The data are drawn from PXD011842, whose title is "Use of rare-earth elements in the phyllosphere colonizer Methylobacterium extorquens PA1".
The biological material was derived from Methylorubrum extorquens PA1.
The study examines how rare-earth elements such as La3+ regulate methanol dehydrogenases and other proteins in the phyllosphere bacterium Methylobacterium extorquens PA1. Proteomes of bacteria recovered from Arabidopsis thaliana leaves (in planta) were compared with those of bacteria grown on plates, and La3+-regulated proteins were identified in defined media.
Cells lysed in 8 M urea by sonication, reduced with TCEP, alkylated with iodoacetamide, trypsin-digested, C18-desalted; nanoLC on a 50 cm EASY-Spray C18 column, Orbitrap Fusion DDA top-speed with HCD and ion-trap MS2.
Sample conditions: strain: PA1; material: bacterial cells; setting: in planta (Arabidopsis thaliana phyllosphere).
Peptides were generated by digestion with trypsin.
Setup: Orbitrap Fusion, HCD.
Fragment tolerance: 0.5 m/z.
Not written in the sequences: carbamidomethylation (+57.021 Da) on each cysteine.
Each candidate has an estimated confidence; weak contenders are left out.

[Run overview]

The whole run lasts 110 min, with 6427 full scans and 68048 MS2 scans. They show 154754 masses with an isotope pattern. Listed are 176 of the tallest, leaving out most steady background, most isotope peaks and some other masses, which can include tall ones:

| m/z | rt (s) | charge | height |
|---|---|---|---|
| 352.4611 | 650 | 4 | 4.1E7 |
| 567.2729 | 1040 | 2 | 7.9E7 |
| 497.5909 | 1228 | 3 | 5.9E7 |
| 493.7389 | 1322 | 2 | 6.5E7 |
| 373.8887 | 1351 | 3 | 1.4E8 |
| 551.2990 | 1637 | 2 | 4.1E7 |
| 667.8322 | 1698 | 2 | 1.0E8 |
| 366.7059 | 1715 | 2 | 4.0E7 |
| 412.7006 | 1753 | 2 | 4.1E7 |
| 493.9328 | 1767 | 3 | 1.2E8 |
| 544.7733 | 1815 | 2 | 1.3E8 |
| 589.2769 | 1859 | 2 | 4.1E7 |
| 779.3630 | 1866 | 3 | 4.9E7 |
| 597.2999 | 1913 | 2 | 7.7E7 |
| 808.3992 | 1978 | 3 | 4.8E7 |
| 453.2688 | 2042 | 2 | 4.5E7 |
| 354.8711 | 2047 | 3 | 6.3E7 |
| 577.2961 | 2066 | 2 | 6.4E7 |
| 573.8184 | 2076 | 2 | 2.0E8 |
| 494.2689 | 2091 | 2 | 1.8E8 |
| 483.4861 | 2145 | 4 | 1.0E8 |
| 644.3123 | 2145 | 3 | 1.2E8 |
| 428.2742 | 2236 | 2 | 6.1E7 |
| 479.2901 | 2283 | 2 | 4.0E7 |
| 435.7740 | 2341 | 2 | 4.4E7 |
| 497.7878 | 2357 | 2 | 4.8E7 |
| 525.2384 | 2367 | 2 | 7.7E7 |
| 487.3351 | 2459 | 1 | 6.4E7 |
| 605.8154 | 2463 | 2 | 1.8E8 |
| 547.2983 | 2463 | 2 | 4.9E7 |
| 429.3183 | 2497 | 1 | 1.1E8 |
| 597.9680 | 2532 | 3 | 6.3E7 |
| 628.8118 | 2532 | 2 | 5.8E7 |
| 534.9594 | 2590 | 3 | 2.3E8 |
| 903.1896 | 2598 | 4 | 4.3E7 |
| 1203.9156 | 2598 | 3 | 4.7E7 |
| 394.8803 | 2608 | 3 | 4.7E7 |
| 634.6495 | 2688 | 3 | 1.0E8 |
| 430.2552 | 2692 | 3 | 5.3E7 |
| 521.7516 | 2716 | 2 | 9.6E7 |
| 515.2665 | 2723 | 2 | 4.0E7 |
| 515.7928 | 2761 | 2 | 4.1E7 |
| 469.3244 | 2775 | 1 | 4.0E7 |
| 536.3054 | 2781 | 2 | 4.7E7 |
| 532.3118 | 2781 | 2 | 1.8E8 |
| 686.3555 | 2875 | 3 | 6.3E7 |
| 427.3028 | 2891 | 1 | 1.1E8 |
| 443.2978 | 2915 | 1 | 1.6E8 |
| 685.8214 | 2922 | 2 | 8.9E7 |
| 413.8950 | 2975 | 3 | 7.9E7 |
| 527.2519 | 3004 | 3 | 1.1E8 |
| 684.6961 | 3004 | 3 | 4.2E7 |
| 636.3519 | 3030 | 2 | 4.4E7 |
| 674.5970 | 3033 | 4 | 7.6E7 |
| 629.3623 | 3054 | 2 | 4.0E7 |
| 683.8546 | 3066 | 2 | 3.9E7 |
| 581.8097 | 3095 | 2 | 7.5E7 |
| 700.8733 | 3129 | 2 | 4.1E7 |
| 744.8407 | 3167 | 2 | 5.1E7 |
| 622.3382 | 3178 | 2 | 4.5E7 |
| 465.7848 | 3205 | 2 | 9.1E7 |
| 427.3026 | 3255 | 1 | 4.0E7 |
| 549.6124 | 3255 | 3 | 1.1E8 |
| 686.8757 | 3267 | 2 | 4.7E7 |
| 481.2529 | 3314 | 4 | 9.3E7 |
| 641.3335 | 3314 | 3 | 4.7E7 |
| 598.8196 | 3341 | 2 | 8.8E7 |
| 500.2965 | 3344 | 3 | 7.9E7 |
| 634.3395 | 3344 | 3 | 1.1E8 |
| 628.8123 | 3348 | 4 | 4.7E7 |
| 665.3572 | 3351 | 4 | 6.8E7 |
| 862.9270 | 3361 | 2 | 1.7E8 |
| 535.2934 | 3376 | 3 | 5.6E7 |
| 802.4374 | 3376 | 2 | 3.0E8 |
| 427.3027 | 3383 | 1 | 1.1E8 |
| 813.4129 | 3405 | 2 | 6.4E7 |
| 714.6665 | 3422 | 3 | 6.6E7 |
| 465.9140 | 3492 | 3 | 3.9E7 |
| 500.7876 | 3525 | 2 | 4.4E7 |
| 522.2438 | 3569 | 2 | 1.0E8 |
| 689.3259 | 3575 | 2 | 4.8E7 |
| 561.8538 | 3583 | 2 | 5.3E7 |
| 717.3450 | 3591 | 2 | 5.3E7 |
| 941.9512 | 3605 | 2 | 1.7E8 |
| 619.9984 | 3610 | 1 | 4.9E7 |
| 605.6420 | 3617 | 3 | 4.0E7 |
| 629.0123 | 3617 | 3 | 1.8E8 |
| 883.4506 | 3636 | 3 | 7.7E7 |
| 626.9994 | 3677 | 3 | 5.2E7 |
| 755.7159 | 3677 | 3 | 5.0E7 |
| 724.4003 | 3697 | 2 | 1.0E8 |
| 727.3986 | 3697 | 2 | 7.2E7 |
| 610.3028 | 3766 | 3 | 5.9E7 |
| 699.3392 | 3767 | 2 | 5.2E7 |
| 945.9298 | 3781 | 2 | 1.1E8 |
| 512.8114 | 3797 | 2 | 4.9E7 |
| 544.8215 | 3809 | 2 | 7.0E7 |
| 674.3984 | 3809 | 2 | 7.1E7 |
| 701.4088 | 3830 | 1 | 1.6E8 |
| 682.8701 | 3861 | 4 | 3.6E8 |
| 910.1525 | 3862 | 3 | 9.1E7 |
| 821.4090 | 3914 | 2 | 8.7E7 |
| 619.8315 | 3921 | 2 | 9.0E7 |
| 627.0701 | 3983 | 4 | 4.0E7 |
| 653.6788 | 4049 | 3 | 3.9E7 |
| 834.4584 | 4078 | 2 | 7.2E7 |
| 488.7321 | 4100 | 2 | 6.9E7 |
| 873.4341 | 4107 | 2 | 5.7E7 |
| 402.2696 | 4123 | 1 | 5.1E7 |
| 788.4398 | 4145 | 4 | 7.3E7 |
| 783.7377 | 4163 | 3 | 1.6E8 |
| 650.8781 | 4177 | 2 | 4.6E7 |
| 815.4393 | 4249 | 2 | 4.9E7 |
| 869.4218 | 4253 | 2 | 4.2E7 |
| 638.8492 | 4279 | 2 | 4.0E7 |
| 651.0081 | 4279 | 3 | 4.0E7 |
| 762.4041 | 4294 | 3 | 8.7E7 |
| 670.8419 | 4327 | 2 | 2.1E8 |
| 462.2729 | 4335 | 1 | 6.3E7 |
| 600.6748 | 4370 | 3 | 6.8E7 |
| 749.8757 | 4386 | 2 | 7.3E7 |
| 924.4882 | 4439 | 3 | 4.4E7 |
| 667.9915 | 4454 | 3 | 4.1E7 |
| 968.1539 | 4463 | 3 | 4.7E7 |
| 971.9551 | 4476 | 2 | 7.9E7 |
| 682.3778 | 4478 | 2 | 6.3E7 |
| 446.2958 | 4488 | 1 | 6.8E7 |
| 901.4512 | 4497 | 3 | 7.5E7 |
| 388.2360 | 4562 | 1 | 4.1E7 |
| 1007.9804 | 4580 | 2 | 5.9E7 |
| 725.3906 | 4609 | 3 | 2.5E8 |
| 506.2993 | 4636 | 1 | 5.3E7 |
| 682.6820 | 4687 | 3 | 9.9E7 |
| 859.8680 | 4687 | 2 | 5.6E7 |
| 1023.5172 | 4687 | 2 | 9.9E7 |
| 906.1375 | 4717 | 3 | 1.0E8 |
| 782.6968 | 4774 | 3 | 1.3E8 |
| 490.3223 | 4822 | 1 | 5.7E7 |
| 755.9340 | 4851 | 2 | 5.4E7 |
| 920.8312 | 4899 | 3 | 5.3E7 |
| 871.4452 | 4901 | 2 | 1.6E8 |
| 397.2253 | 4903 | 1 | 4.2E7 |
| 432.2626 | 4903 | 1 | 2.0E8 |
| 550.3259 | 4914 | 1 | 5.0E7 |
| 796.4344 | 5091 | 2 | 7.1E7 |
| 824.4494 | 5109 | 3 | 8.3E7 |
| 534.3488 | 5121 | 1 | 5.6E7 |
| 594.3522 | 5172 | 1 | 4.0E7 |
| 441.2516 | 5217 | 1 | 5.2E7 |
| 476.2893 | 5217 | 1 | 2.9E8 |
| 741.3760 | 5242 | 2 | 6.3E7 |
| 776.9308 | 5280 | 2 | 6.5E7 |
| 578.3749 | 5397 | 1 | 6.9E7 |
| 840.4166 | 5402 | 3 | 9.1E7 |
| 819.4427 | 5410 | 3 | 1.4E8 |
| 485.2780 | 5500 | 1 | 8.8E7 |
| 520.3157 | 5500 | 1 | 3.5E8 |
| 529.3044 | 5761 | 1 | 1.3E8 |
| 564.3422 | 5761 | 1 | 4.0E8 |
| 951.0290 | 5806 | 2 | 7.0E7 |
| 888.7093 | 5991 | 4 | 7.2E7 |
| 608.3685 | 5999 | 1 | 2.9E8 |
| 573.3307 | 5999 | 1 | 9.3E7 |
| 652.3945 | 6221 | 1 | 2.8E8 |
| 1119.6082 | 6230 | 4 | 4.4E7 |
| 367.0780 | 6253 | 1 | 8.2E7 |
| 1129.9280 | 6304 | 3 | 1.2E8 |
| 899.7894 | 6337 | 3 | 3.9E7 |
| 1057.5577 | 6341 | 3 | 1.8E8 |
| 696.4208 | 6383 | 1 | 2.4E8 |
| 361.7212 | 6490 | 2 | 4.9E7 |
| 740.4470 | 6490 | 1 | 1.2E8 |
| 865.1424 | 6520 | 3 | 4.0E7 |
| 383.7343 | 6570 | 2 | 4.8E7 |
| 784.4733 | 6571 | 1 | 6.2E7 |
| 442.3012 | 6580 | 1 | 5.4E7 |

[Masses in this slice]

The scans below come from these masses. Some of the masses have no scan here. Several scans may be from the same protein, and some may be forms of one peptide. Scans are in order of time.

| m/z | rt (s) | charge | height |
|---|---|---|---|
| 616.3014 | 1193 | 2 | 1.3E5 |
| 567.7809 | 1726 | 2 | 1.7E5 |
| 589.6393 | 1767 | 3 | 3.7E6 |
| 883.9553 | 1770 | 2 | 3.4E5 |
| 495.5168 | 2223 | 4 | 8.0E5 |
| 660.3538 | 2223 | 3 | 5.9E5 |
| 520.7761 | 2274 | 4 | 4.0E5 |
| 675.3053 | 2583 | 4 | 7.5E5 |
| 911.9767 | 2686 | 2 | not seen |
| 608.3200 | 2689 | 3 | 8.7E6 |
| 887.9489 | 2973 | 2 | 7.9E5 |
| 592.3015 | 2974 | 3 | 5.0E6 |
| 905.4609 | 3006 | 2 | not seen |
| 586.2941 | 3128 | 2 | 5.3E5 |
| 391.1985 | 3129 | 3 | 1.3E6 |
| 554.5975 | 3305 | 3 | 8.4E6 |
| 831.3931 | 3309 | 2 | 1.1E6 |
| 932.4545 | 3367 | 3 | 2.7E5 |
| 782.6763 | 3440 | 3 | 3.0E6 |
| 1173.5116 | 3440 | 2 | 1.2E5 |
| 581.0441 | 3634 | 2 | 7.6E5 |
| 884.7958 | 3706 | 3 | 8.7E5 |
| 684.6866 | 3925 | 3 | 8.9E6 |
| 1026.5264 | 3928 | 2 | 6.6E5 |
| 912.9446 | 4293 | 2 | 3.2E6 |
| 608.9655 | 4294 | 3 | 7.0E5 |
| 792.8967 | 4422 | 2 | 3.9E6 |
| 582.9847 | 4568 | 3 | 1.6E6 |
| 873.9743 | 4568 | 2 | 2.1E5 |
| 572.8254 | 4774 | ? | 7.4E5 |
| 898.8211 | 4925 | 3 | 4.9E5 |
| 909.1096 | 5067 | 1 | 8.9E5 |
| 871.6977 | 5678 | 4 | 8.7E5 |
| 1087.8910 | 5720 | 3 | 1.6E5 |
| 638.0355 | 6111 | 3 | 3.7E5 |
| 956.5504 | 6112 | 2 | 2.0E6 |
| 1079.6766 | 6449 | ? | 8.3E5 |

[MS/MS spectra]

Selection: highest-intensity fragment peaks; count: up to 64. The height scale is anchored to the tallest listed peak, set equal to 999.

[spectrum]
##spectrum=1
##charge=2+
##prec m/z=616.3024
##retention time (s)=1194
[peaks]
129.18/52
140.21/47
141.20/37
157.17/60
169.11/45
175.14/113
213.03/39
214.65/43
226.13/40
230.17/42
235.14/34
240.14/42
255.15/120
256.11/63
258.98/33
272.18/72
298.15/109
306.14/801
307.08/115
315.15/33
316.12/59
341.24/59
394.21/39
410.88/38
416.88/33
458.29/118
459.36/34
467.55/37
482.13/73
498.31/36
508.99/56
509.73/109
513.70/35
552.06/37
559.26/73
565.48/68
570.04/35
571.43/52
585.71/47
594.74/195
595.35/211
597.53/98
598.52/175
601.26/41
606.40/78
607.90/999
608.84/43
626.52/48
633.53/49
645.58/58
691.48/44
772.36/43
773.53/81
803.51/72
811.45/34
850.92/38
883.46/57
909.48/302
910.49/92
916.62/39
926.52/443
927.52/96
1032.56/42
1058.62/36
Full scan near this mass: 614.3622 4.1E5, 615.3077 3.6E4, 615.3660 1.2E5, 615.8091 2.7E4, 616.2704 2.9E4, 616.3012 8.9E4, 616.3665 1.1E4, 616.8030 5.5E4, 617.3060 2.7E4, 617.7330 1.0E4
Marked peaks: {"y1 +R": 175.14, "y2 +M": 306.14, "y5 +GQD": 606.40, "y9": 1032.56, "b4": 498.31, "b5 +Q": 626.52, "b7 +GQ": 811.45, "b8 +D": 926.52, "y1-H2O": 157.17, "b2-NH3": 240.14, "b8-NH3": 909.48, "b8-NH3+i": 910.49, "b8+i": 927.52}
Ranking:
  [Carbamyl]-RGQIQGQDMR | 0.35
  none of these | 0.65
Source protein: Elongation factor G (fusA, A9W4P8, Methylorubrum extorquens), if the peptide is right

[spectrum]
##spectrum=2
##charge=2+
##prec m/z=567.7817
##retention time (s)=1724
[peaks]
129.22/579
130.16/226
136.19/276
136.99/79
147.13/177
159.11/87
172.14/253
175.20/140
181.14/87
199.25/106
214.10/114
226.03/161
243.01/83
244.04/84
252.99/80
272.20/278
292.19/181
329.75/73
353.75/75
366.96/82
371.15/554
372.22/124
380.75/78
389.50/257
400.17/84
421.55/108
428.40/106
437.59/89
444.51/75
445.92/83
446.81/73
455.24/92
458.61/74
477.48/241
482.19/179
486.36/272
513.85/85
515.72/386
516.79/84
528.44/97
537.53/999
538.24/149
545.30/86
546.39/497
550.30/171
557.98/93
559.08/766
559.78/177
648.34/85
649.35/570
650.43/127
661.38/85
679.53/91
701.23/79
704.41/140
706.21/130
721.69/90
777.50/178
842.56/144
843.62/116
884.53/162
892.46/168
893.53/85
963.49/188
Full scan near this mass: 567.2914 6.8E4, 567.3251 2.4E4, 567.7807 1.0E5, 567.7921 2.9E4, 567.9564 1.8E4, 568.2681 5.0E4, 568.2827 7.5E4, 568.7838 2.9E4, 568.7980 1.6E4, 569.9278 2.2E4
Marked peaks: {"y1 +R": 175.20, "y2 +P": 272.20, "y3 +V": 371.15, "y5 +YD": 649.35, "y6 +K": 777.50, "y6(2+)": 389.50, "y7 +D": 892.46, "y8 +A": 963.49, "b1 +[Carbamyl]-Q": 172.14, "b2 +A": 243.01, "b2-NH3": 226.03, "y4 or b4": 486.36, "prec-H2O(2+)": 559.08, "immonium Y": 136.19, "y3+i": 372.22, "y5+i": 650.43, "y7+i": 893.53}
Ranking:
  [Carbamyl]-QADKYDVPR | 0.90
Source protein: Elongation factor G (fusA, A9W4P8, Methylorubrum extorquens)

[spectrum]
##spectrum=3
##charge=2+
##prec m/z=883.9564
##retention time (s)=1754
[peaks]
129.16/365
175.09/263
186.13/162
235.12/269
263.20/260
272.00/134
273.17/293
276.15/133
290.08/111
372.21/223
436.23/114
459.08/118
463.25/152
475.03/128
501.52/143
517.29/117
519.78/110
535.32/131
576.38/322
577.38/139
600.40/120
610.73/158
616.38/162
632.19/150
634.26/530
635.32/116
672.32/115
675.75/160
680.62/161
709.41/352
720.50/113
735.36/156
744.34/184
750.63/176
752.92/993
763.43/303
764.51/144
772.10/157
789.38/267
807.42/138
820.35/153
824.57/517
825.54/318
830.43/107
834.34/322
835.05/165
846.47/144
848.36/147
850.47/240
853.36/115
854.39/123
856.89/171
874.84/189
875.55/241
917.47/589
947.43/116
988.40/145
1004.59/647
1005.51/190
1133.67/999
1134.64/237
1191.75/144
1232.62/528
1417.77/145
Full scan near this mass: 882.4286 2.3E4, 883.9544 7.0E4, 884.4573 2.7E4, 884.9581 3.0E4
Marked peaks: {"y1 +R": 175.09, "y4 +NSS": 463.25, "y5 +I": 576.38, "y7 +NV": 789.38, "y9 +GA": 917.47, "y10 +S": 1004.59, "y11 +E": 1133.67, "y12 +V": 1232.62, "y14 +GK": 1417.77, "y14(2+)": 709.41, "y15(2+) +S": 752.92, "y16(2+) +Y": 834.34, "b2 +VY": 263.20, "b5 +SGK": 535.32, "b6 +V": 634.26, "b7 +E": 763.43, "b8 +S": 850.47, "b12": 1191.75, "b5-H2O": 517.29, "b6-H2O": 616.38, "a2": 235.12, "a7": 735.36, "prec-H2O(2+)": 874.84, "y5+i": 577.38, "b6+i": 635.32, "b7+i": 764.51, "y10+i": 1005.51, "y11+i": 1134.64}
Ranking:
  VYSGKVESGANVINSSR | 0.99
Source protein: Elongation factor G (fusA, A9W4P8, Methylorubrum extorquens)

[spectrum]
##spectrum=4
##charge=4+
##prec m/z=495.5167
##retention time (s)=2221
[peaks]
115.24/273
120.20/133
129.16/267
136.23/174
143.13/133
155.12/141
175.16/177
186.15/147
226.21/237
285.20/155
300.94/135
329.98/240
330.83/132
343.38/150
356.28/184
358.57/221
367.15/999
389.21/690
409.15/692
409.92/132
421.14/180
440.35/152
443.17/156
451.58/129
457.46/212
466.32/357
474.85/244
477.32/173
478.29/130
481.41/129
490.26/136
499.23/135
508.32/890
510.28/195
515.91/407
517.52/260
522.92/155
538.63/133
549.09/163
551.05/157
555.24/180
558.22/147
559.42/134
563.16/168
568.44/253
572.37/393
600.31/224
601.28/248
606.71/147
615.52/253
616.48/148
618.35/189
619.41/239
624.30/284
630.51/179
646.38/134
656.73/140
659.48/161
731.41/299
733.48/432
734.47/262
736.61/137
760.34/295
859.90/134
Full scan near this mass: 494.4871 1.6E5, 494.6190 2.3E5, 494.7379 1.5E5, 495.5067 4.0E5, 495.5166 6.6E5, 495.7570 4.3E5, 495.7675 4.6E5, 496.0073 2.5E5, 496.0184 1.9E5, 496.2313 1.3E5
Marked peaks: {"y1 +R": 175.16, "y3 +AY": 409.15, "y4 +V": 508.32, "y6 +PQ": 733.48, "y6(2+)": 367.15, "b3 +RTY": 421.14, "b8(2+)": 474.85, "b13(2+)": 736.61, "y4-H2O": 490.26, "y5-H2O": 618.35, "a1": 129.16, "immonium Y": 136.23, "y6+i": 734.47}
Ranking:
  RTYKVDANIGQPQVAYR | 0.99
Source protein: Elongation factor G (fusA, A9W4P8, Methylorubrum extorquens)

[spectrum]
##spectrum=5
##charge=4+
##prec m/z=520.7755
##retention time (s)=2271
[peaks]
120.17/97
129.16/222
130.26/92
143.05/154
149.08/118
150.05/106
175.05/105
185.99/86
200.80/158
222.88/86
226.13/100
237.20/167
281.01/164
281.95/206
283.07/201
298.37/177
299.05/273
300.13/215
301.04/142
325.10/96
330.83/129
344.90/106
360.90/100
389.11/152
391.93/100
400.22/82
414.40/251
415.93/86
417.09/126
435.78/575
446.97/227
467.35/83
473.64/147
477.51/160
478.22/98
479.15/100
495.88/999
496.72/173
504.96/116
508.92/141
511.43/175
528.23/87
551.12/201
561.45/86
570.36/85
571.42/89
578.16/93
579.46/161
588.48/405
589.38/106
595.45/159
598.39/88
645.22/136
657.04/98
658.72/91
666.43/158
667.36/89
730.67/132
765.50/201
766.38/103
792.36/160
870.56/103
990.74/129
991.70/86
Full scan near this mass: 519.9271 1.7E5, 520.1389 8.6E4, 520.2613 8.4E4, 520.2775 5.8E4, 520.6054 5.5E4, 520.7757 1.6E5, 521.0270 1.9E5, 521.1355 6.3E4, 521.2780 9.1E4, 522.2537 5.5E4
Marked peaks: {"y4": 595.45, "y5 +A": 666.43, "y6 +V": 765.50, "y8 +PQ": 990.74, "y8(2+)": 495.88, "y10(2+) +GQ": 588.48, "y11(2+) +I": 645.22, "b7": 792.36, "b12(2+)": 658.72, "y1-H2O": 129.16, "a2": 237.20, "y5+i": 667.36, "y6+i": 766.38, "y8+i": 991.70}
Ranking:
  TYKVDANIGQPQVAYREK | 0.90
Source protein: Elongation factor G (fusA, A9W4P8, Methylorubrum extorquens)

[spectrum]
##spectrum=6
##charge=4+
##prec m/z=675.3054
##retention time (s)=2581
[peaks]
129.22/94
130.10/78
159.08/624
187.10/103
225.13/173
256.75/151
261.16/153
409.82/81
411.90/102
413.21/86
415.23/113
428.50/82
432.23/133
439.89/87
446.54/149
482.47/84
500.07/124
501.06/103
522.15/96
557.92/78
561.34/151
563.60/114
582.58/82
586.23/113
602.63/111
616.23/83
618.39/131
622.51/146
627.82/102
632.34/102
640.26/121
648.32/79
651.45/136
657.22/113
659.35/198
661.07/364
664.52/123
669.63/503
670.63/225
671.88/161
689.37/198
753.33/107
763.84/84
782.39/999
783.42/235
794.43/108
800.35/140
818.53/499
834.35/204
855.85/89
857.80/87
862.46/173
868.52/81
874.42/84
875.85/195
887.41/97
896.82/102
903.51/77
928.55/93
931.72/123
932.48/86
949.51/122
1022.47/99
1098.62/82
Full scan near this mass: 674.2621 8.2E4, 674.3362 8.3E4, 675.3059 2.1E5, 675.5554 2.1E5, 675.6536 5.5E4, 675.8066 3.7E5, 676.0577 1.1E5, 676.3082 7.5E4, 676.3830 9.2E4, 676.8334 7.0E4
Marked peaks: {"y3 +QER": 432.23, "y4 +E": 561.34, "y5 +Q": 689.37, "y6 +E": 818.53, "y6(2+)": 409.82, "y7 +M": 949.51, "b2 +SH": 225.13, "b13(2+)": 659.35, "b15(2+) +MD": 782.39, "y3-NH3": 415.23, "y6-H2O": 800.35, "immonium W": 159.08}
Ranking:
  SHKIGEVHEGAATMDWMEQEQER | 0.90
Source protein: Elongation factor G (fusA, A9W4P8, Methylorubrum extorquens)

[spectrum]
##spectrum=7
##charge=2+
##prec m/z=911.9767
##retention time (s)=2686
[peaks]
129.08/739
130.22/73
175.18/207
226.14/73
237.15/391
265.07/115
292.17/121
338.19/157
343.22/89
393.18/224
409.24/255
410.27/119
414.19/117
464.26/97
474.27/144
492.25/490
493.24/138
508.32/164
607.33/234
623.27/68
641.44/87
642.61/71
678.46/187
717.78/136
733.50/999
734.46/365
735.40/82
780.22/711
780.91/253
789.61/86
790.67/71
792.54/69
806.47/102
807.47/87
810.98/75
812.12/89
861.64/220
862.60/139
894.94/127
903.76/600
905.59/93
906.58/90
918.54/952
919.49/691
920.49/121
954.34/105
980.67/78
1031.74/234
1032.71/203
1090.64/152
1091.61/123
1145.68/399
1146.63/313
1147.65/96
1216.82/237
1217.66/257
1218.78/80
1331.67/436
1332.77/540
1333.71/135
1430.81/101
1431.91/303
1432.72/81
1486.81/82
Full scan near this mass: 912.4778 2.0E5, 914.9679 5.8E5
Against scan 4, the neutral mass is about 156.10 Da lighter. Recurring here: scan 4's y1, y3, y4 and y6. Moved by the same mass: scan 4's b3 to 265.07 (b2 here).
Marked peaks: {"y1 +R": 175.18, "y2 +Y": 338.19, "y3 +A": 409.24, "y4 +V": 508.32, "y6 +PQ": 733.50, "y8 +GQ": 918.54, "y9 +I": 1031.74, "y10 +N": 1145.68, "y11 +A": 1216.82, "y12 +D": 1331.67, "y13 +V": 1430.81, "y14(2+) +K": 780.22, "b2 +TY": 265.07, "b3 +K": 393.18, "b4 +V": 492.25, "b5 +D": 607.33, "b6 +A": 678.46, "b7 +N": 792.54, "b8 +I": 905.59, "b10 +GQ": 1090.64, "b4-H2O": 474.27, "a2": 237.15, "a4": 464.26, "y7 or y15(2+)": 861.64, "b4+i": 493.24, "y6+i": 734.46, "y8+i": 919.49, "b10+i": 1091.61, "y10+i": 1146.63}
Ranking:
  TYKVDANIGQPQVAYR | 0.99
Source protein: Elongation factor G (fusA, A9W4P8, Methylorubrum extorquens)

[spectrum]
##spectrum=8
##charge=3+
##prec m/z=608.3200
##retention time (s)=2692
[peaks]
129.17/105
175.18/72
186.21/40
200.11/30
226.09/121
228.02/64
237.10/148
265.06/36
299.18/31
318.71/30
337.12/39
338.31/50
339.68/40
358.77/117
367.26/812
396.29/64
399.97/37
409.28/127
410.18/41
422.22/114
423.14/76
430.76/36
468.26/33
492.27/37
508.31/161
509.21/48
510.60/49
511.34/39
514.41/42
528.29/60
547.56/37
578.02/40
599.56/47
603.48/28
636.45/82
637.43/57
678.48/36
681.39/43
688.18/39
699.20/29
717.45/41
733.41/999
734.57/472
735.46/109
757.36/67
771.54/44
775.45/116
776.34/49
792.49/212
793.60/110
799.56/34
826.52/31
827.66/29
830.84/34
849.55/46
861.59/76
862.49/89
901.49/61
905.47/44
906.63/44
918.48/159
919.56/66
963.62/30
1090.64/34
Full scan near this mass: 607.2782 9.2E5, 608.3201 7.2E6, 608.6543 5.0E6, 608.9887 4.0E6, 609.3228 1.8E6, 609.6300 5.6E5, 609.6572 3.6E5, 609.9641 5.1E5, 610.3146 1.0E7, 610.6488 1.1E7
The same neutral mass as scan 7, in a different charge state and at about the same time. The peaks in common include that scan's b8, b10, y1, y2, y3, y4, y6 and y8.
Marked peaks: {"y1 +R": 175.18, "y2 +Y": 338.31, "y3 +A": 409.28, "y4 +V": 508.31, "y5 +Q": 636.45, "y5(2+)": 318.71, "y6 +P": 733.41, "y6(2+)": 367.26, "y8 +GQ": 918.48, "b4": 492.27, "b6 +DA": 678.48, "b6(2+)": 339.68, "b7 +N": 792.49, "b8 +I": 905.47, "b10 +GQ": 1090.64, "y8-NH3": 901.49, "b7-NH3": 775.45, "a2": 237.10, "y3+i": 410.18, "y4+i": 509.21, "y6+i": 734.57, "b7-NH3+i": 776.34, "b7+i": 793.60, "y8+i": 919.56}
Ranking:
  TYKVDANIGQPQVAYR | 0.99
Source protein: Elongation factor G (fusA, A9W4P8, Methylorubrum extorquens)

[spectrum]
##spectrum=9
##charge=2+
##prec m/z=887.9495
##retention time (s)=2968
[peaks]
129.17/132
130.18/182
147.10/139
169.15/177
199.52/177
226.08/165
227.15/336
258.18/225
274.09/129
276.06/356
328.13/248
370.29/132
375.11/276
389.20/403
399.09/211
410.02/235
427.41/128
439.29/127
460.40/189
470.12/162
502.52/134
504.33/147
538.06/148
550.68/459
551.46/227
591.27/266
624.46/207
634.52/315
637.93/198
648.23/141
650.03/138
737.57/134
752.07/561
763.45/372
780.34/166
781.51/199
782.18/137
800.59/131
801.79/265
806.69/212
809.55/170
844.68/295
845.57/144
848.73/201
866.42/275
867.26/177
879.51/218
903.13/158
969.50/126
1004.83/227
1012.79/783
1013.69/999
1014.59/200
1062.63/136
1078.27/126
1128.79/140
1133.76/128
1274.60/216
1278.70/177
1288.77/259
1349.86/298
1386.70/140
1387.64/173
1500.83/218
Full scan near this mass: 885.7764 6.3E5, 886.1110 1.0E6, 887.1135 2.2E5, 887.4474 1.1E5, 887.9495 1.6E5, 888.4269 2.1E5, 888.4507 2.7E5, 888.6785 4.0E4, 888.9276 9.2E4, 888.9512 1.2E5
Marked peaks: {"y1 +K": 147.10, "y2 +E": 276.06, "y3 +L": 389.20, "y4 +I": 502.52, "y9": 1012.79, "b3 +TGD": 274.09, "b4 +T": 375.11, "b6 +LC": 648.23, "b7 +D": 763.45, "b13": 1386.70, "y2-H2O": 258.18, "b5-H2O": 470.12}
Ranking:
  TGDTLCDPKDAVILEK | 0.99
Source protein: Elongation factor G (fusA, A9W4P8, Methylorubrum extorquens)

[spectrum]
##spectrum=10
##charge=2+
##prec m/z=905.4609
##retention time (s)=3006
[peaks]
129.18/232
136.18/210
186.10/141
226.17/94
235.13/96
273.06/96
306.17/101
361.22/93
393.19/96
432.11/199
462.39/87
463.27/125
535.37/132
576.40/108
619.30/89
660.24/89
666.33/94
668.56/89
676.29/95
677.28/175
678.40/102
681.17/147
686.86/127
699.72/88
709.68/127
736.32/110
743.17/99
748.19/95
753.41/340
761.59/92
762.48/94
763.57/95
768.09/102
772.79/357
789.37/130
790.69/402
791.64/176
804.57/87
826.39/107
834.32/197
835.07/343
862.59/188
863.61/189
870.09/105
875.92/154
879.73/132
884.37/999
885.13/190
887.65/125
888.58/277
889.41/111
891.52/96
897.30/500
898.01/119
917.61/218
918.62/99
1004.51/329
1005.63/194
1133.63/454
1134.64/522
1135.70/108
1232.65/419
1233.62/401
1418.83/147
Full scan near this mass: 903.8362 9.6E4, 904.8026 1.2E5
Relative to scan 3, this peptide measures about 43.01 Da heavier. Recurring here: that scan's y4, y5, y9, y10, y11, y12 and y14(2+). Shifted by that mass: that scan's b2 to 306.17, b6 to 677.28.
Marked peaks: {"y4": 463.27, "y5 +I": 576.40, "y9": 917.61, "y10 +S": 1004.51, "y11 +E": 1133.63, "y12 +V": 1232.65, "y13(2+) +K": 681.17, "y14(2+) +G": 709.68, "b2 +[Carbamyl]-VY": 306.17, "b3 +S": 393.19, "b6 +GKV": 677.28, "b4-H2O": 432.11, "b6-NH3": 660.24, "y7 or b7-NH3": 789.37, "prec-NH3(2+)": 897.30, "immonium Y": 136.18, "b6+i": 678.40, "y9+i": 918.62, "y10+i": 1005.63, "y12+i": 1233.62}
Ranking:
  [Carbamyl]-VYSGKVESGANVINSSR | 0.85
  none of these | 0.15
Source protein: Elongation factor G (fusA, A9W4P8, Methylorubrum extorquens)

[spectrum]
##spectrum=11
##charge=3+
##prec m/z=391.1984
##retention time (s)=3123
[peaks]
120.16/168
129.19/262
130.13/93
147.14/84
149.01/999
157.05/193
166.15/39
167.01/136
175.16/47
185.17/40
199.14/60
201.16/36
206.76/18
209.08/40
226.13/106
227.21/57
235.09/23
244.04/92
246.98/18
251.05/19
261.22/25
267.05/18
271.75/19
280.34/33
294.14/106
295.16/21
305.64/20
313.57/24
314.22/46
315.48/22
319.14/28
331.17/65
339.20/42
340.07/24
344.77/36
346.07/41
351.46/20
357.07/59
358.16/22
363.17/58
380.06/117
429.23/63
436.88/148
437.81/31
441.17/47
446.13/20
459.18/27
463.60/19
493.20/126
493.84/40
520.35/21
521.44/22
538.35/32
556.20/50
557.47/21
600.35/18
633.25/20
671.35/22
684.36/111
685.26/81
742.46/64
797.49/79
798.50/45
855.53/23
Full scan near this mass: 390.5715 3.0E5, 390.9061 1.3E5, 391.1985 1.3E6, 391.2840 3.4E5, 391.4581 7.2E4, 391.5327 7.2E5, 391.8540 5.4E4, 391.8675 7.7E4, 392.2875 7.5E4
Marked peaks: {"y1 +K": 147.14, "y2 +F": 294.14, "y4 +DF": 556.20, "y5(2+) +A": 314.22, "y6 +G": 684.36, "y7 +I": 797.49, "y1-H2O": 129.19, "immonium F": 120.16, "y7+i": 798.50}
Ranking:
  MDKIGADFFK | 0.99
Source protein: Elongation factor G (fusA, A9W4P8, Methylorubrum extorquens)

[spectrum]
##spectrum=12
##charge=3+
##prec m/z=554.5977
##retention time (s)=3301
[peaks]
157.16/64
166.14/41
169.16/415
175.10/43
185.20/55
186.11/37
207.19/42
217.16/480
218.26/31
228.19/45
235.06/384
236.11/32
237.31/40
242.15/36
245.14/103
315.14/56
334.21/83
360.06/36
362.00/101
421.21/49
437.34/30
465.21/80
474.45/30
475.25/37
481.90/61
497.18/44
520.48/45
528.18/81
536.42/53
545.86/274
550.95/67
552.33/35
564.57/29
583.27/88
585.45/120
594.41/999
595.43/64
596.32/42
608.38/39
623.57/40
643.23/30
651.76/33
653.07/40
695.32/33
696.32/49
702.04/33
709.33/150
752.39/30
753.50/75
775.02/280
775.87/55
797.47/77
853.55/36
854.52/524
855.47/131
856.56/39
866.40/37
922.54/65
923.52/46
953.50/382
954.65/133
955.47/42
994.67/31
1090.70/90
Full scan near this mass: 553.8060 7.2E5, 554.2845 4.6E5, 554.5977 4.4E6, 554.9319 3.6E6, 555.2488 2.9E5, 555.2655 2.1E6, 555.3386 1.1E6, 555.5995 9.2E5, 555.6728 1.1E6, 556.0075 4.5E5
Marked peaks: {"y1 +R": 175.10, "y4 +TFC": 583.27, "y5 +I": 696.32, "y6 +T": 797.47, "y7 +G": 854.52, "y8 +V": 953.50, "y9 +H": 1090.70, "y9(2+)": 545.86, "y10(2+) +P": 594.41, "y11(2+) +D": 651.76, "y13(2+) +MD": 775.02, "b2 +IM": 245.14, "b4 +DD": 475.25, "y1-H2O": 157.16, "y3-NH3": 465.21, "y10-H2O(2+)": 585.45, "a2": 217.16, "b6 or y12(2+)": 709.33, "y7+i": 855.47, "y8+i": 954.65}
Ranking:
  IMDDPHVGTITFCR | 0.99
Source protein: Elongation factor G (fusA, A9W4P8, Methylorubrum extorquens)

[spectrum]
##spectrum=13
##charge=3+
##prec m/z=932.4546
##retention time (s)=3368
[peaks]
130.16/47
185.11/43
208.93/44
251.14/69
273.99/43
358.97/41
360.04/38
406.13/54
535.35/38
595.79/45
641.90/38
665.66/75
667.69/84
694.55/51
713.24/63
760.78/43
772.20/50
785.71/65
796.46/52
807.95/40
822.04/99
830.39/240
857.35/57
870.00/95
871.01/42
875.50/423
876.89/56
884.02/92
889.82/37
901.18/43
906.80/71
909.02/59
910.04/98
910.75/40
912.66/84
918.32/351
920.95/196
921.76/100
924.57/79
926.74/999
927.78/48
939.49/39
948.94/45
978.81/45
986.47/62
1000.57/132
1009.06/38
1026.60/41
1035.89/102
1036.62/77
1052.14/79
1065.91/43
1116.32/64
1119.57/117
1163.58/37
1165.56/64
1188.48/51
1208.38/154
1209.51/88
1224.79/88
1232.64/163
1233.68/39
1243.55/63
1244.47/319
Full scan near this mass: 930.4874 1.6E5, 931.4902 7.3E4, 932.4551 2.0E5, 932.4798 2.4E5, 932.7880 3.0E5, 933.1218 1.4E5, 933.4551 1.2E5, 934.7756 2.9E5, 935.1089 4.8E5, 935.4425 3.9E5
Marked peaks: {"y16(2+)": 920.95, "y18(2+) +FD": 1052.14, "y19(2+) +Q": 1116.32, "y21(3+) +TM": 822.04, "b17(2+)": 1026.60, "b19(2+) +AD": 1119.57, "b23(3+)": 884.02, "y1-NH3": 130.16, "prec-H2O(3+)": 926.74}
Ranking:
  ANFTMQFDHYEEVPRGEADKVIAK | 0.90
Source protein: Elongation factor G (fusA, A9W4P8, Methylorubrum extorquens)

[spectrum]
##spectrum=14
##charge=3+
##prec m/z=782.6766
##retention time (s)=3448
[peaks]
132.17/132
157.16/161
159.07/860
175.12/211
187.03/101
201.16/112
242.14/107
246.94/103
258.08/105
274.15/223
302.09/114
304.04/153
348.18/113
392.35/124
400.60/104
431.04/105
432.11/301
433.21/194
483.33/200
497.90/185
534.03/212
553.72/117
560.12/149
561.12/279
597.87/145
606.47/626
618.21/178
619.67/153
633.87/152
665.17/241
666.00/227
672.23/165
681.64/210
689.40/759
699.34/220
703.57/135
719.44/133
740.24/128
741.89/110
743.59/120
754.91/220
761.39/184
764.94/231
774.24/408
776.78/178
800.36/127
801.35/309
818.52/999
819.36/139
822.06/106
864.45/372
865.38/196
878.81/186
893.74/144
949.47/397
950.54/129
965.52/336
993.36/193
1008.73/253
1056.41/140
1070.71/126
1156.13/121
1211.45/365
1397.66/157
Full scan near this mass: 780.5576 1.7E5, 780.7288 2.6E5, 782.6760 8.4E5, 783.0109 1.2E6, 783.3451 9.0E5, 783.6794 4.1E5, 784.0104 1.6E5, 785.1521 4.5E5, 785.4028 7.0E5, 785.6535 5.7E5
Relative to scan 6, this peptide measures about 352.18 Da lighter. Recurring here: that scan's y3, y4, y5, y6 and y7. Shifted by that mass, divided by the ion's charge: scan 6's b13(2+) to 483.33 (b10(2+) here), b15(2+) to 606.47 (b12(2+) here).
Marked peaks: {"y1 +R": 175.12, "y2 +E": 304.04, "y3 +Q": 432.11, "y4 +E": 561.12, "y5 +Q": 689.40, "y6 +E": 818.52, "y7 +M": 949.47, "y11(2+)": 741.89, "b6": 665.17, "b9 +GAA": 864.45, "b10 +T": 965.52, "b10(2+)": 483.33, "b12 +MD": 1211.45, "b12(2+)": 606.47, "b13 +W": 1397.66, "b13(2+)": 699.34, "b14(2+) +M": 764.94, "b16(2+) +EQ": 893.74, "y1-H2O": 157.16, "y5-NH3": 672.23, "y6-H2O": 800.36, "y6-NH3": 801.35, "prec-H2O(3+)": 776.78, "immonium W": 159.07, "y6+i": 819.36, "b9+i": 865.38, "y7+i": 950.54}
Ranking:
  IGEVHEGAATMDWMEQEQER | 0.99
Source protein: Elongation factor G (fusA, A9W4P8, Methylorubrum extorquens)

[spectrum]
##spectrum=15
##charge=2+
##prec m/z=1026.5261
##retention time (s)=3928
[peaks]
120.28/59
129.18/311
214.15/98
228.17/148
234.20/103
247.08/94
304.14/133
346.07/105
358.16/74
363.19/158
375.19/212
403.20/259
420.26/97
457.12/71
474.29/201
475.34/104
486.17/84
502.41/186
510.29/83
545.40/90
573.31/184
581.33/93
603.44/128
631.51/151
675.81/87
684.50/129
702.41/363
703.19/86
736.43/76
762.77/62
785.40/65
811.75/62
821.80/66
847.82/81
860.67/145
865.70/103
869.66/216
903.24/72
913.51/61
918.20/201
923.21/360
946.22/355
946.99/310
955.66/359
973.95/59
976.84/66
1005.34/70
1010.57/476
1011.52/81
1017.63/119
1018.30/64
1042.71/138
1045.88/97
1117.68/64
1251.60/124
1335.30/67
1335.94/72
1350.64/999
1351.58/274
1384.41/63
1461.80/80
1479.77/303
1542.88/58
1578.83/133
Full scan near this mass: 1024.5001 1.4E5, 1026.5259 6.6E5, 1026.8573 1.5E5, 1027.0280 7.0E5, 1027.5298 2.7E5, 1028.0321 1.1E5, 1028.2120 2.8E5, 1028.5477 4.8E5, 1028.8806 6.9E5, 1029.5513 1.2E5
Marked peaks: {"y2 +SK": 234.20, "y3 +E": 363.19, "y4 +F": 510.29, "y5 +A": 581.33, "y7 +GF": 785.40, "y10 +PGA": 1010.57, "y13 +PNE": 1350.64, "y13(2+)": 675.81, "y14 +E": 1479.77, "y15 +V": 1578.83, "y18(2+) +KFV": 976.84, "b2 +VK": 228.17, "b3 +F": 375.19, "b4 +V": 474.29, "b5 +V": 573.31, "b6 +E": 702.41, "b9 +PNE": 1042.71, "b14(2+)": 736.43, "b15 +A": 1542.88, "y1-H2O": 129.18, "y3-NH3": 346.07, "y14-H2O": 1461.80, "b3-NH3": 358.16, "b6-H2O": 684.50, "a5": 545.40, "prec-H2O(2+)": 1017.63, "immonium F": 120.28, "y10+i": 1011.52, "y13+i": 1351.58}
Ranking:
  VKFVVEPNEPGAGFAFESK | 0.99
Source protein: Elongation factor G (fusA, A9W4P8, Methylorubrum extorquens)

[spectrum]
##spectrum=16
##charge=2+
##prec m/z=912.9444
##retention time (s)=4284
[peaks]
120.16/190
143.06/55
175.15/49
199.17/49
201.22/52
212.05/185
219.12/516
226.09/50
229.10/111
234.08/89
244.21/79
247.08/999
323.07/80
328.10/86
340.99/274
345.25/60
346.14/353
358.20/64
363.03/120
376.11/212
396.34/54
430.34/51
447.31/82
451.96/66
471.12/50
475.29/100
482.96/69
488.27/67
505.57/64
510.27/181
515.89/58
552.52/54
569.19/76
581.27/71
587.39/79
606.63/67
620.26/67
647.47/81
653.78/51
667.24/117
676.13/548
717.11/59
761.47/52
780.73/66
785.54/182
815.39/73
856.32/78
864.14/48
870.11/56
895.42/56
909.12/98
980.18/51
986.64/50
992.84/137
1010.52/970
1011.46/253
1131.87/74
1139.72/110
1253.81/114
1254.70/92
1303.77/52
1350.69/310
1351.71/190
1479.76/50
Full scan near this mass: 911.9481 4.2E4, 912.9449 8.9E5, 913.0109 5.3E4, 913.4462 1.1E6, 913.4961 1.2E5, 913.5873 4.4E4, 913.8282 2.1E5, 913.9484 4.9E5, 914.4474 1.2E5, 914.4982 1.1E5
Relative to scan 15, this peptide measures about 227.16 Da lighter. The peaks in common include scan 15's y3, y4, y5, y7, y10, y13, y13(2+) and y14. Moved by the same mass: that scan's b4 to 247.08 (b2 here), b5 to 346.14 (b3 here), b6 to 475.29 (b4 here), b9 to 815.39 (b7 here).
Marked peaks: {"y2 +SK": 234.08, "y3 +E": 363.03, "y4 +F": 510.27, "y5 +A": 581.27, "y7 +GF": 785.54, "y8 +A": 856.32, "y10 +PG": 1010.52, "y11 +E": 1139.72, "y12 +N": 1253.81, "y13 +P": 1350.69, "y13(2+)": 676.13, "y14 +E": 1479.76, "b2 +FV": 247.08, "b3 +V": 346.14, "b4 +E": 475.29, "b7 +PNE": 815.39, "y3-H2O": 345.25, "b2-H2O": 229.10, "b3-H2O": 328.10, "a2": 219.12, "a4": 447.31, "y10+i": 1011.46, "y12+i": 1254.70, "y13+i": 1351.71}
Ranking:
  FVVEPNEPGAGFAFESK | 0.99
Source protein: Elongation factor G (fusA, A9W4P8, Methylorubrum extorquens)

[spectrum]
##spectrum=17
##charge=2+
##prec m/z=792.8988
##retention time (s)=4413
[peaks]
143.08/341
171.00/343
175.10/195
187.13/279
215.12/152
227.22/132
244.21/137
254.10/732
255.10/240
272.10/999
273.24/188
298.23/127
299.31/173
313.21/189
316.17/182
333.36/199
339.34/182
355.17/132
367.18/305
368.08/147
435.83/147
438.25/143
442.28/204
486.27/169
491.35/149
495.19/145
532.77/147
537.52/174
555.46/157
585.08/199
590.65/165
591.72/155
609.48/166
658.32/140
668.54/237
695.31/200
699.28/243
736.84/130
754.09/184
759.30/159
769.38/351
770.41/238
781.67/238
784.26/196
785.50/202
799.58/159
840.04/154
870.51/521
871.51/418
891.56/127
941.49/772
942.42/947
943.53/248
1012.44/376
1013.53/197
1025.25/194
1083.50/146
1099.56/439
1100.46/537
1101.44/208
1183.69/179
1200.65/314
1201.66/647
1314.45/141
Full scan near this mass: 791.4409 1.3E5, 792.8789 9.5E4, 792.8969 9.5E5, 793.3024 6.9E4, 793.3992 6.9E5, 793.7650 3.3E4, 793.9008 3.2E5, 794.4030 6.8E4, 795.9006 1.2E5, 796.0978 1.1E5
Marked peaks: {"y1 +R": 175.10, "y4 +CFW": 668.54, "y5 +T": 769.38, "y6 +T": 870.51, "y7 +A": 941.49, "y8 +A": 1012.44, "y9 +S": 1099.56, "y10 +T": 1200.65, "b2 +GI": 171.00, "b3 +T": 272.10, "b5 +IT": 486.27, "y3-NH3": 491.35, "b3-H2O": 254.10, "b4-H2O": 367.18, "b6-H2O": 555.46, "a2": 143.08, "a3": 244.21, "prec-H2O(2+)": 784.26, "y8+i": 1013.53}
Ranking:
  GITITSAATTCFWR | 0.99
Source protein: Elongation factor G (fusA, A9W4P8, Methylorubrum extorquens)

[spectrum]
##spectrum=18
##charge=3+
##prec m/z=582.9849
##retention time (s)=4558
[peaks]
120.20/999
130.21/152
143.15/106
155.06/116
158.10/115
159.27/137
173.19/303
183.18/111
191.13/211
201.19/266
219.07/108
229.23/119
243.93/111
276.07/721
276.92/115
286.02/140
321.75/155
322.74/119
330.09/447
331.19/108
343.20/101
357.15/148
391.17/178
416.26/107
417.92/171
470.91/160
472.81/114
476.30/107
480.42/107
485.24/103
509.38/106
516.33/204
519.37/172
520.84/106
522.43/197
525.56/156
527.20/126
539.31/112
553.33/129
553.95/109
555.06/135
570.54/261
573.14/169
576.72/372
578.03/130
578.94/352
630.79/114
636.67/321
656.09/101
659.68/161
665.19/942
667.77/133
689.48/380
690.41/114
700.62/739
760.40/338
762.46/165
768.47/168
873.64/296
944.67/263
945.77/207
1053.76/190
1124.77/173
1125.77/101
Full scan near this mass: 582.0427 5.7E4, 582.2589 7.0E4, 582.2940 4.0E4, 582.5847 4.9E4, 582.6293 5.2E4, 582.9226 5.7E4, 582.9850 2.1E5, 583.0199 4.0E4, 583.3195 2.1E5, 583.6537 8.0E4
Marked peaks: {"y2 +TR": 276.07, "y3 +D": 391.17, "y4 +K": 519.37, "y6 +GL": 689.48, "y7 +A": 760.40, "y8 +L": 873.64, "y9 +A": 944.67, "y9(2+)": 472.81, "y10(2+) +V": 522.43, "y11(2+) +I": 578.94, "y12(2+) +D": 636.67, "y13(2+) +G": 665.19, "y14(2+) +A": 700.62, "b2 +EA": 201.19, "b5 +FAG": 476.30, "b2-H2O": 183.18, "b11-H2O(2+)": 520.84, "a2": 173.19, "immonium F": 120.20, "y6+i": 690.41}
Ranking:
  EAFAGDIVALAGLKDTR | 0.99
Source protein: Elongation factor G (fusA, A9W4P8, Methylorubrum extorquens)

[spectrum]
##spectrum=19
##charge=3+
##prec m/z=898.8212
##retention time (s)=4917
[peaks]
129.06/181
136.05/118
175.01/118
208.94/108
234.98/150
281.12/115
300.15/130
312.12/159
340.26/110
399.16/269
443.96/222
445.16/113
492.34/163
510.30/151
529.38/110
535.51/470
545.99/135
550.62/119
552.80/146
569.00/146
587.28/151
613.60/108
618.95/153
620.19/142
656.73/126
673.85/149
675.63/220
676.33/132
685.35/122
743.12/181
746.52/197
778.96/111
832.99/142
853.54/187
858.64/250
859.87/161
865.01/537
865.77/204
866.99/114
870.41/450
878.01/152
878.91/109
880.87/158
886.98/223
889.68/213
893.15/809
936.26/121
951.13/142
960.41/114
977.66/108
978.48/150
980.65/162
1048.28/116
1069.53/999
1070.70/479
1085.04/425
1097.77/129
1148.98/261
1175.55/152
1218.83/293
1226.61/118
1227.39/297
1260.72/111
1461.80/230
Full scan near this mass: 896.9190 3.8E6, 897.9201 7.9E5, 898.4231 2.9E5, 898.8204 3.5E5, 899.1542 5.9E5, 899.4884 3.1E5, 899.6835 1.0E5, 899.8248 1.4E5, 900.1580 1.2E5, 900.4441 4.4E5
Marked peaks: {"y10": 1069.53, "y10(2+)": 535.51, "y12(2+) +YL": 673.85, "y16(2+)": 865.01, "y20(2+)": 1085.04, "y21(2+) +Q": 1148.98, "y23(2+) +GV": 1226.61, "b3 +NKG": 300.15, "b4 +V": 399.16, "b13(2+)": 675.63, "y1-H2O": 129.06, "b5-NH3": 510.30, "b19-H2O(2+)": 980.65, "prec-H2O(3+)": 893.15, "immonium Y": 136.05, "y10+i": 1070.70}
Ranking:
  NKGVQPLLDAVVDYLPSPADRGEIK | 0.90
Source protein: Elongation factor G (fusA, A9W4P8, Methylorubrum extorquens)

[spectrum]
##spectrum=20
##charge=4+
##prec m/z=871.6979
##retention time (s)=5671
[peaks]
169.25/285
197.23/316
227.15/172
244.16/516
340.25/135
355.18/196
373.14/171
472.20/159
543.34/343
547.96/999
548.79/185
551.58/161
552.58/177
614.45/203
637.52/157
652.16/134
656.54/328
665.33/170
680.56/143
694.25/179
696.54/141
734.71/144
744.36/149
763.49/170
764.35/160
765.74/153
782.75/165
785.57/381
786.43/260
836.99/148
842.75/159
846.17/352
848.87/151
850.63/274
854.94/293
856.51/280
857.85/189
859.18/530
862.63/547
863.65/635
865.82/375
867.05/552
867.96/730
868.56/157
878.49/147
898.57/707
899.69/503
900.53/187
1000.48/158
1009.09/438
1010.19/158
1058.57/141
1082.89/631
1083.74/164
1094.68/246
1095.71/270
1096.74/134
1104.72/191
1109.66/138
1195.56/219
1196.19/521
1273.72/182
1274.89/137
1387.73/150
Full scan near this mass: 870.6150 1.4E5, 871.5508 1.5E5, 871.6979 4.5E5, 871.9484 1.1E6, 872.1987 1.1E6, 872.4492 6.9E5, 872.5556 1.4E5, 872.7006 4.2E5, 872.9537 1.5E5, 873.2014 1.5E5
Marked peaks: {"y2 +PK": 244.16, "y3 +E": 373.14, "y4 +V": 472.20, "y5 +A": 543.34, "y6 +I": 656.54, "y7 +E": 785.57, "y8 +I": 898.57, "y10 +PV": 1094.68, "y10(2+)": 547.96, "y13(2+) +FPE": 734.71, "b12": 1273.72, "b12(2+)": 637.52, "b18(2+)": 1009.09, "b19(2+) +F": 1082.89, "b21(2+) +PE": 1195.56, "y2-NH3": 227.15, "y3-H2O": 355.18, "y8+i": 899.69, "b12+i": 1274.89}
Ranking:
  TGDTLCDPKDAVILEKMEFPEPVIEIAVEPK | 0.99
Source protein: Elongation factor G (fusA, A9W4P8, Methylorubrum extorquens)

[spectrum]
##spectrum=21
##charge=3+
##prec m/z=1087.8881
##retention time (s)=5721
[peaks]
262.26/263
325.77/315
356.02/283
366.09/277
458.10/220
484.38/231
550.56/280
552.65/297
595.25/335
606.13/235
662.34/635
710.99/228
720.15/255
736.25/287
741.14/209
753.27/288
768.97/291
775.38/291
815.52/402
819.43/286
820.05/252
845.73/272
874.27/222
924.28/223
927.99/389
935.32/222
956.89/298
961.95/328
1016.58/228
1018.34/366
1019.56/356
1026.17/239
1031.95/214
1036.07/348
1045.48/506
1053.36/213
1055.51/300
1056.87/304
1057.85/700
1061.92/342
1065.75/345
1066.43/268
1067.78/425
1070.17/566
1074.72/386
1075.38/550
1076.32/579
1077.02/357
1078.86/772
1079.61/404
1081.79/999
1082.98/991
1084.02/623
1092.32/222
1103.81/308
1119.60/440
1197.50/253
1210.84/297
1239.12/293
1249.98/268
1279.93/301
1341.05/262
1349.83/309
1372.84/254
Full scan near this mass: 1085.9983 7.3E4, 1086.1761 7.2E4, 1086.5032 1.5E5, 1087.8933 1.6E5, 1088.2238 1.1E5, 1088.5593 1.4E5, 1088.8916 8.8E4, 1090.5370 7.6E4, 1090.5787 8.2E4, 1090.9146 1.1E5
Marked peaks: {"y2 +SR": 262.26, "y6": 662.34, "y7 +I": 775.38, "y8 +V": 874.27, "y10 +GS": 1018.34, "y11 +T": 1119.60, "y15(2+)": 819.43, "y18(2+) +VVS": 961.95, "y20(2+) +VE": 1076.32, "b8": 753.27, "b12": 1210.84, "b12(2+)": 606.13, "b14(2+) +EV": 720.15}
Ranking:
  GGSVLLEPVMKVEVVSPEEYTGSVIGDLN[Deamidated]SR | 0.75
  none of these | 0.25
Source protein: Elongation factor G (fusA, A9W4P8, Methylorubrum extorquens), if the peptide is right

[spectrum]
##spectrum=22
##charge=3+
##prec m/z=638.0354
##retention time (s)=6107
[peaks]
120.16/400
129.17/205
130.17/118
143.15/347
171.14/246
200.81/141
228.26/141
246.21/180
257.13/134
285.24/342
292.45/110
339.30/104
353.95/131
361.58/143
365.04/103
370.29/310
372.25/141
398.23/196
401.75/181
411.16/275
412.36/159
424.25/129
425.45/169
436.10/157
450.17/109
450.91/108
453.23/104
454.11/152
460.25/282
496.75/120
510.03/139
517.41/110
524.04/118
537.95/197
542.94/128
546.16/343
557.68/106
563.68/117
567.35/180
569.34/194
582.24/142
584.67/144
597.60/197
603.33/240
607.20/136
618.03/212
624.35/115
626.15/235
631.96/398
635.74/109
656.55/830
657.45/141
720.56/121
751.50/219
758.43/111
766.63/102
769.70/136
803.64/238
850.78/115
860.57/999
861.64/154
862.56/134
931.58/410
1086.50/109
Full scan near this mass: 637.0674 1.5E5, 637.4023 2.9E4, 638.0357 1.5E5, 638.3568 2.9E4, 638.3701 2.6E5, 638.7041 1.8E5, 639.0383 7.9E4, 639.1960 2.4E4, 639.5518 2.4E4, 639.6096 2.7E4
Marked peaks: {"y2 +VK": 246.21, "y4 +VD": 460.25, "y6 +PV": 656.55, "y7 +F": 803.64, "y8 +G": 860.57, "y9 +A": 931.58, "b2 +GL": 171.14, "b3 +N": 285.24, "b4 +S": 372.25, "y1-H2O": 129.17, "y2-H2O": 228.26, "b6-NH3": 567.35, "b7-NH3": 624.35, "b9-H2O": 751.50, "a2": 143.15, "a3": 257.13, "prec-H2O(3+)": 631.96, "immonium F": 120.16, "y6+i": 657.45, "y8+i": 861.64}
Ranking:
  GLNSVLGAGVLAGFPVVDVK | 0.99
Source protein: Elongation factor G (fusA, A9W4P8, Methylorubrum extorquens)

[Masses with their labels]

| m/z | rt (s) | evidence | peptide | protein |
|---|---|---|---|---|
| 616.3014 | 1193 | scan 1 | [Carbamyl]-RGQIQGQDMR (only a guess) | fusA, if the peptide is right |
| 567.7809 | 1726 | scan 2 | [Carbamyl]-QADKYDVPR | fusA |
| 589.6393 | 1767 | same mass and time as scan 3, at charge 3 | VYSGKVESGANVINSSR | fusA |
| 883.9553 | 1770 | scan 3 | VYSGKVESGANVINSSR | fusA |
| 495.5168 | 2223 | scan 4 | RTYKVDANIGQPQVAYR | fusA |
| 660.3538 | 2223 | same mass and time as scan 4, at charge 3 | RTYKVDANIGQPQVAYR | fusA |
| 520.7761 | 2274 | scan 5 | TYKVDANIGQPQVAYREK | fusA |
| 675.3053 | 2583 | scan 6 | SHKIGEVHEGAATMDWMEQEQER | fusA |
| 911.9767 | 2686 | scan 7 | TYKVDANIGQPQVAYR | fusA |
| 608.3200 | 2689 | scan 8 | TYKVDANIGQPQVAYR | fusA |
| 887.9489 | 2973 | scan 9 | TGDTLCDPKDAVILEK | fusA |
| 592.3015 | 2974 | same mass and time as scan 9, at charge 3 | TGDTLCDPKDAVILEK | fusA |
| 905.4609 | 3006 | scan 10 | [Carbamyl]-VYSGKVESGANVINSSR | fusA |
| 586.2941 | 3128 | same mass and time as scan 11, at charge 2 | MDKIGADFFK | fusA |
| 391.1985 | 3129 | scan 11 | MDKIGADFFK | fusA |
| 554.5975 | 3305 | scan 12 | IMDDPHVGTITFCR | fusA |
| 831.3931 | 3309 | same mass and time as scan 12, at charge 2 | IMDDPHVGTITFCR | fusA |
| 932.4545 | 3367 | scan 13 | ANFTMQFDHYEEVPRGEADKVIAK | fusA |
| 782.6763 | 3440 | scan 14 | IGEVHEGAATMDWMEQEQER | fusA |
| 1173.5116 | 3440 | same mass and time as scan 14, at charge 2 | IGEVHEGAATMDWMEQEQER | fusA |
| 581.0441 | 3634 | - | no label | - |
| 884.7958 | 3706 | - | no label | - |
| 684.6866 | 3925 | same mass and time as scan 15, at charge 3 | VKFVVEPNEPGAGFAFESK | fusA |
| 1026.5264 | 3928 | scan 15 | VKFVVEPNEPGAGFAFESK | fusA |
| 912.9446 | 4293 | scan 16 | FVVEPNEPGAGFAFESK | fusA |
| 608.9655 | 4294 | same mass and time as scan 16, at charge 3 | FVVEPNEPGAGFAFESK | fusA |
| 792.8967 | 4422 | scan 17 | GITITSAATTCFWR | fusA |
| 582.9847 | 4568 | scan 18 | EAFAGDIVALAGLKDTR | fusA |
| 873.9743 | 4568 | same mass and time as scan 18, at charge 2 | EAFAGDIVALAGLKDTR | fusA |
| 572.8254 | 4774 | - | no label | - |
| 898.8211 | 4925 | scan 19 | NKGVQPLLDAVVDYLPSPADRGEIK | fusA |
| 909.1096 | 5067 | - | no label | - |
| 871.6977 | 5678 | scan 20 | TGDTLCDPKDAVILEKMEFPEPVIEIAVEPK | fusA |
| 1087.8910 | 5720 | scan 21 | GGSVLLEPVMKVEVVSPEEYTGSVIGDLN[Deamidated]SR (uncertain) | fusA, if the peptide is right |
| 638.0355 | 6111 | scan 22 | GLNSVLGAGVLAGFPVVDVK | fusA |
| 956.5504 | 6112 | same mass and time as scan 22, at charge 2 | GLNSVLGAGVLAGFPVVDVK | fusA |
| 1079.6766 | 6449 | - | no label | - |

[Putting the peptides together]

- Scans 2, 3, 4, 5, 6, 7, 8, 9, 10, 11, 12, 13, 14, 15, 16, 17, 18, 19, 20 and 22: 18 peptides of Elongation factor G (fusA, A9W4P8, Methylorubrum extorquens). These scans cover residues 37-73, 122-130, 137-146, 265-289, 316-346, 368-415, 467-485, 509-527, 544-563 and 666-689 of its 691 residues. Scans 1 and 21 may belong here too.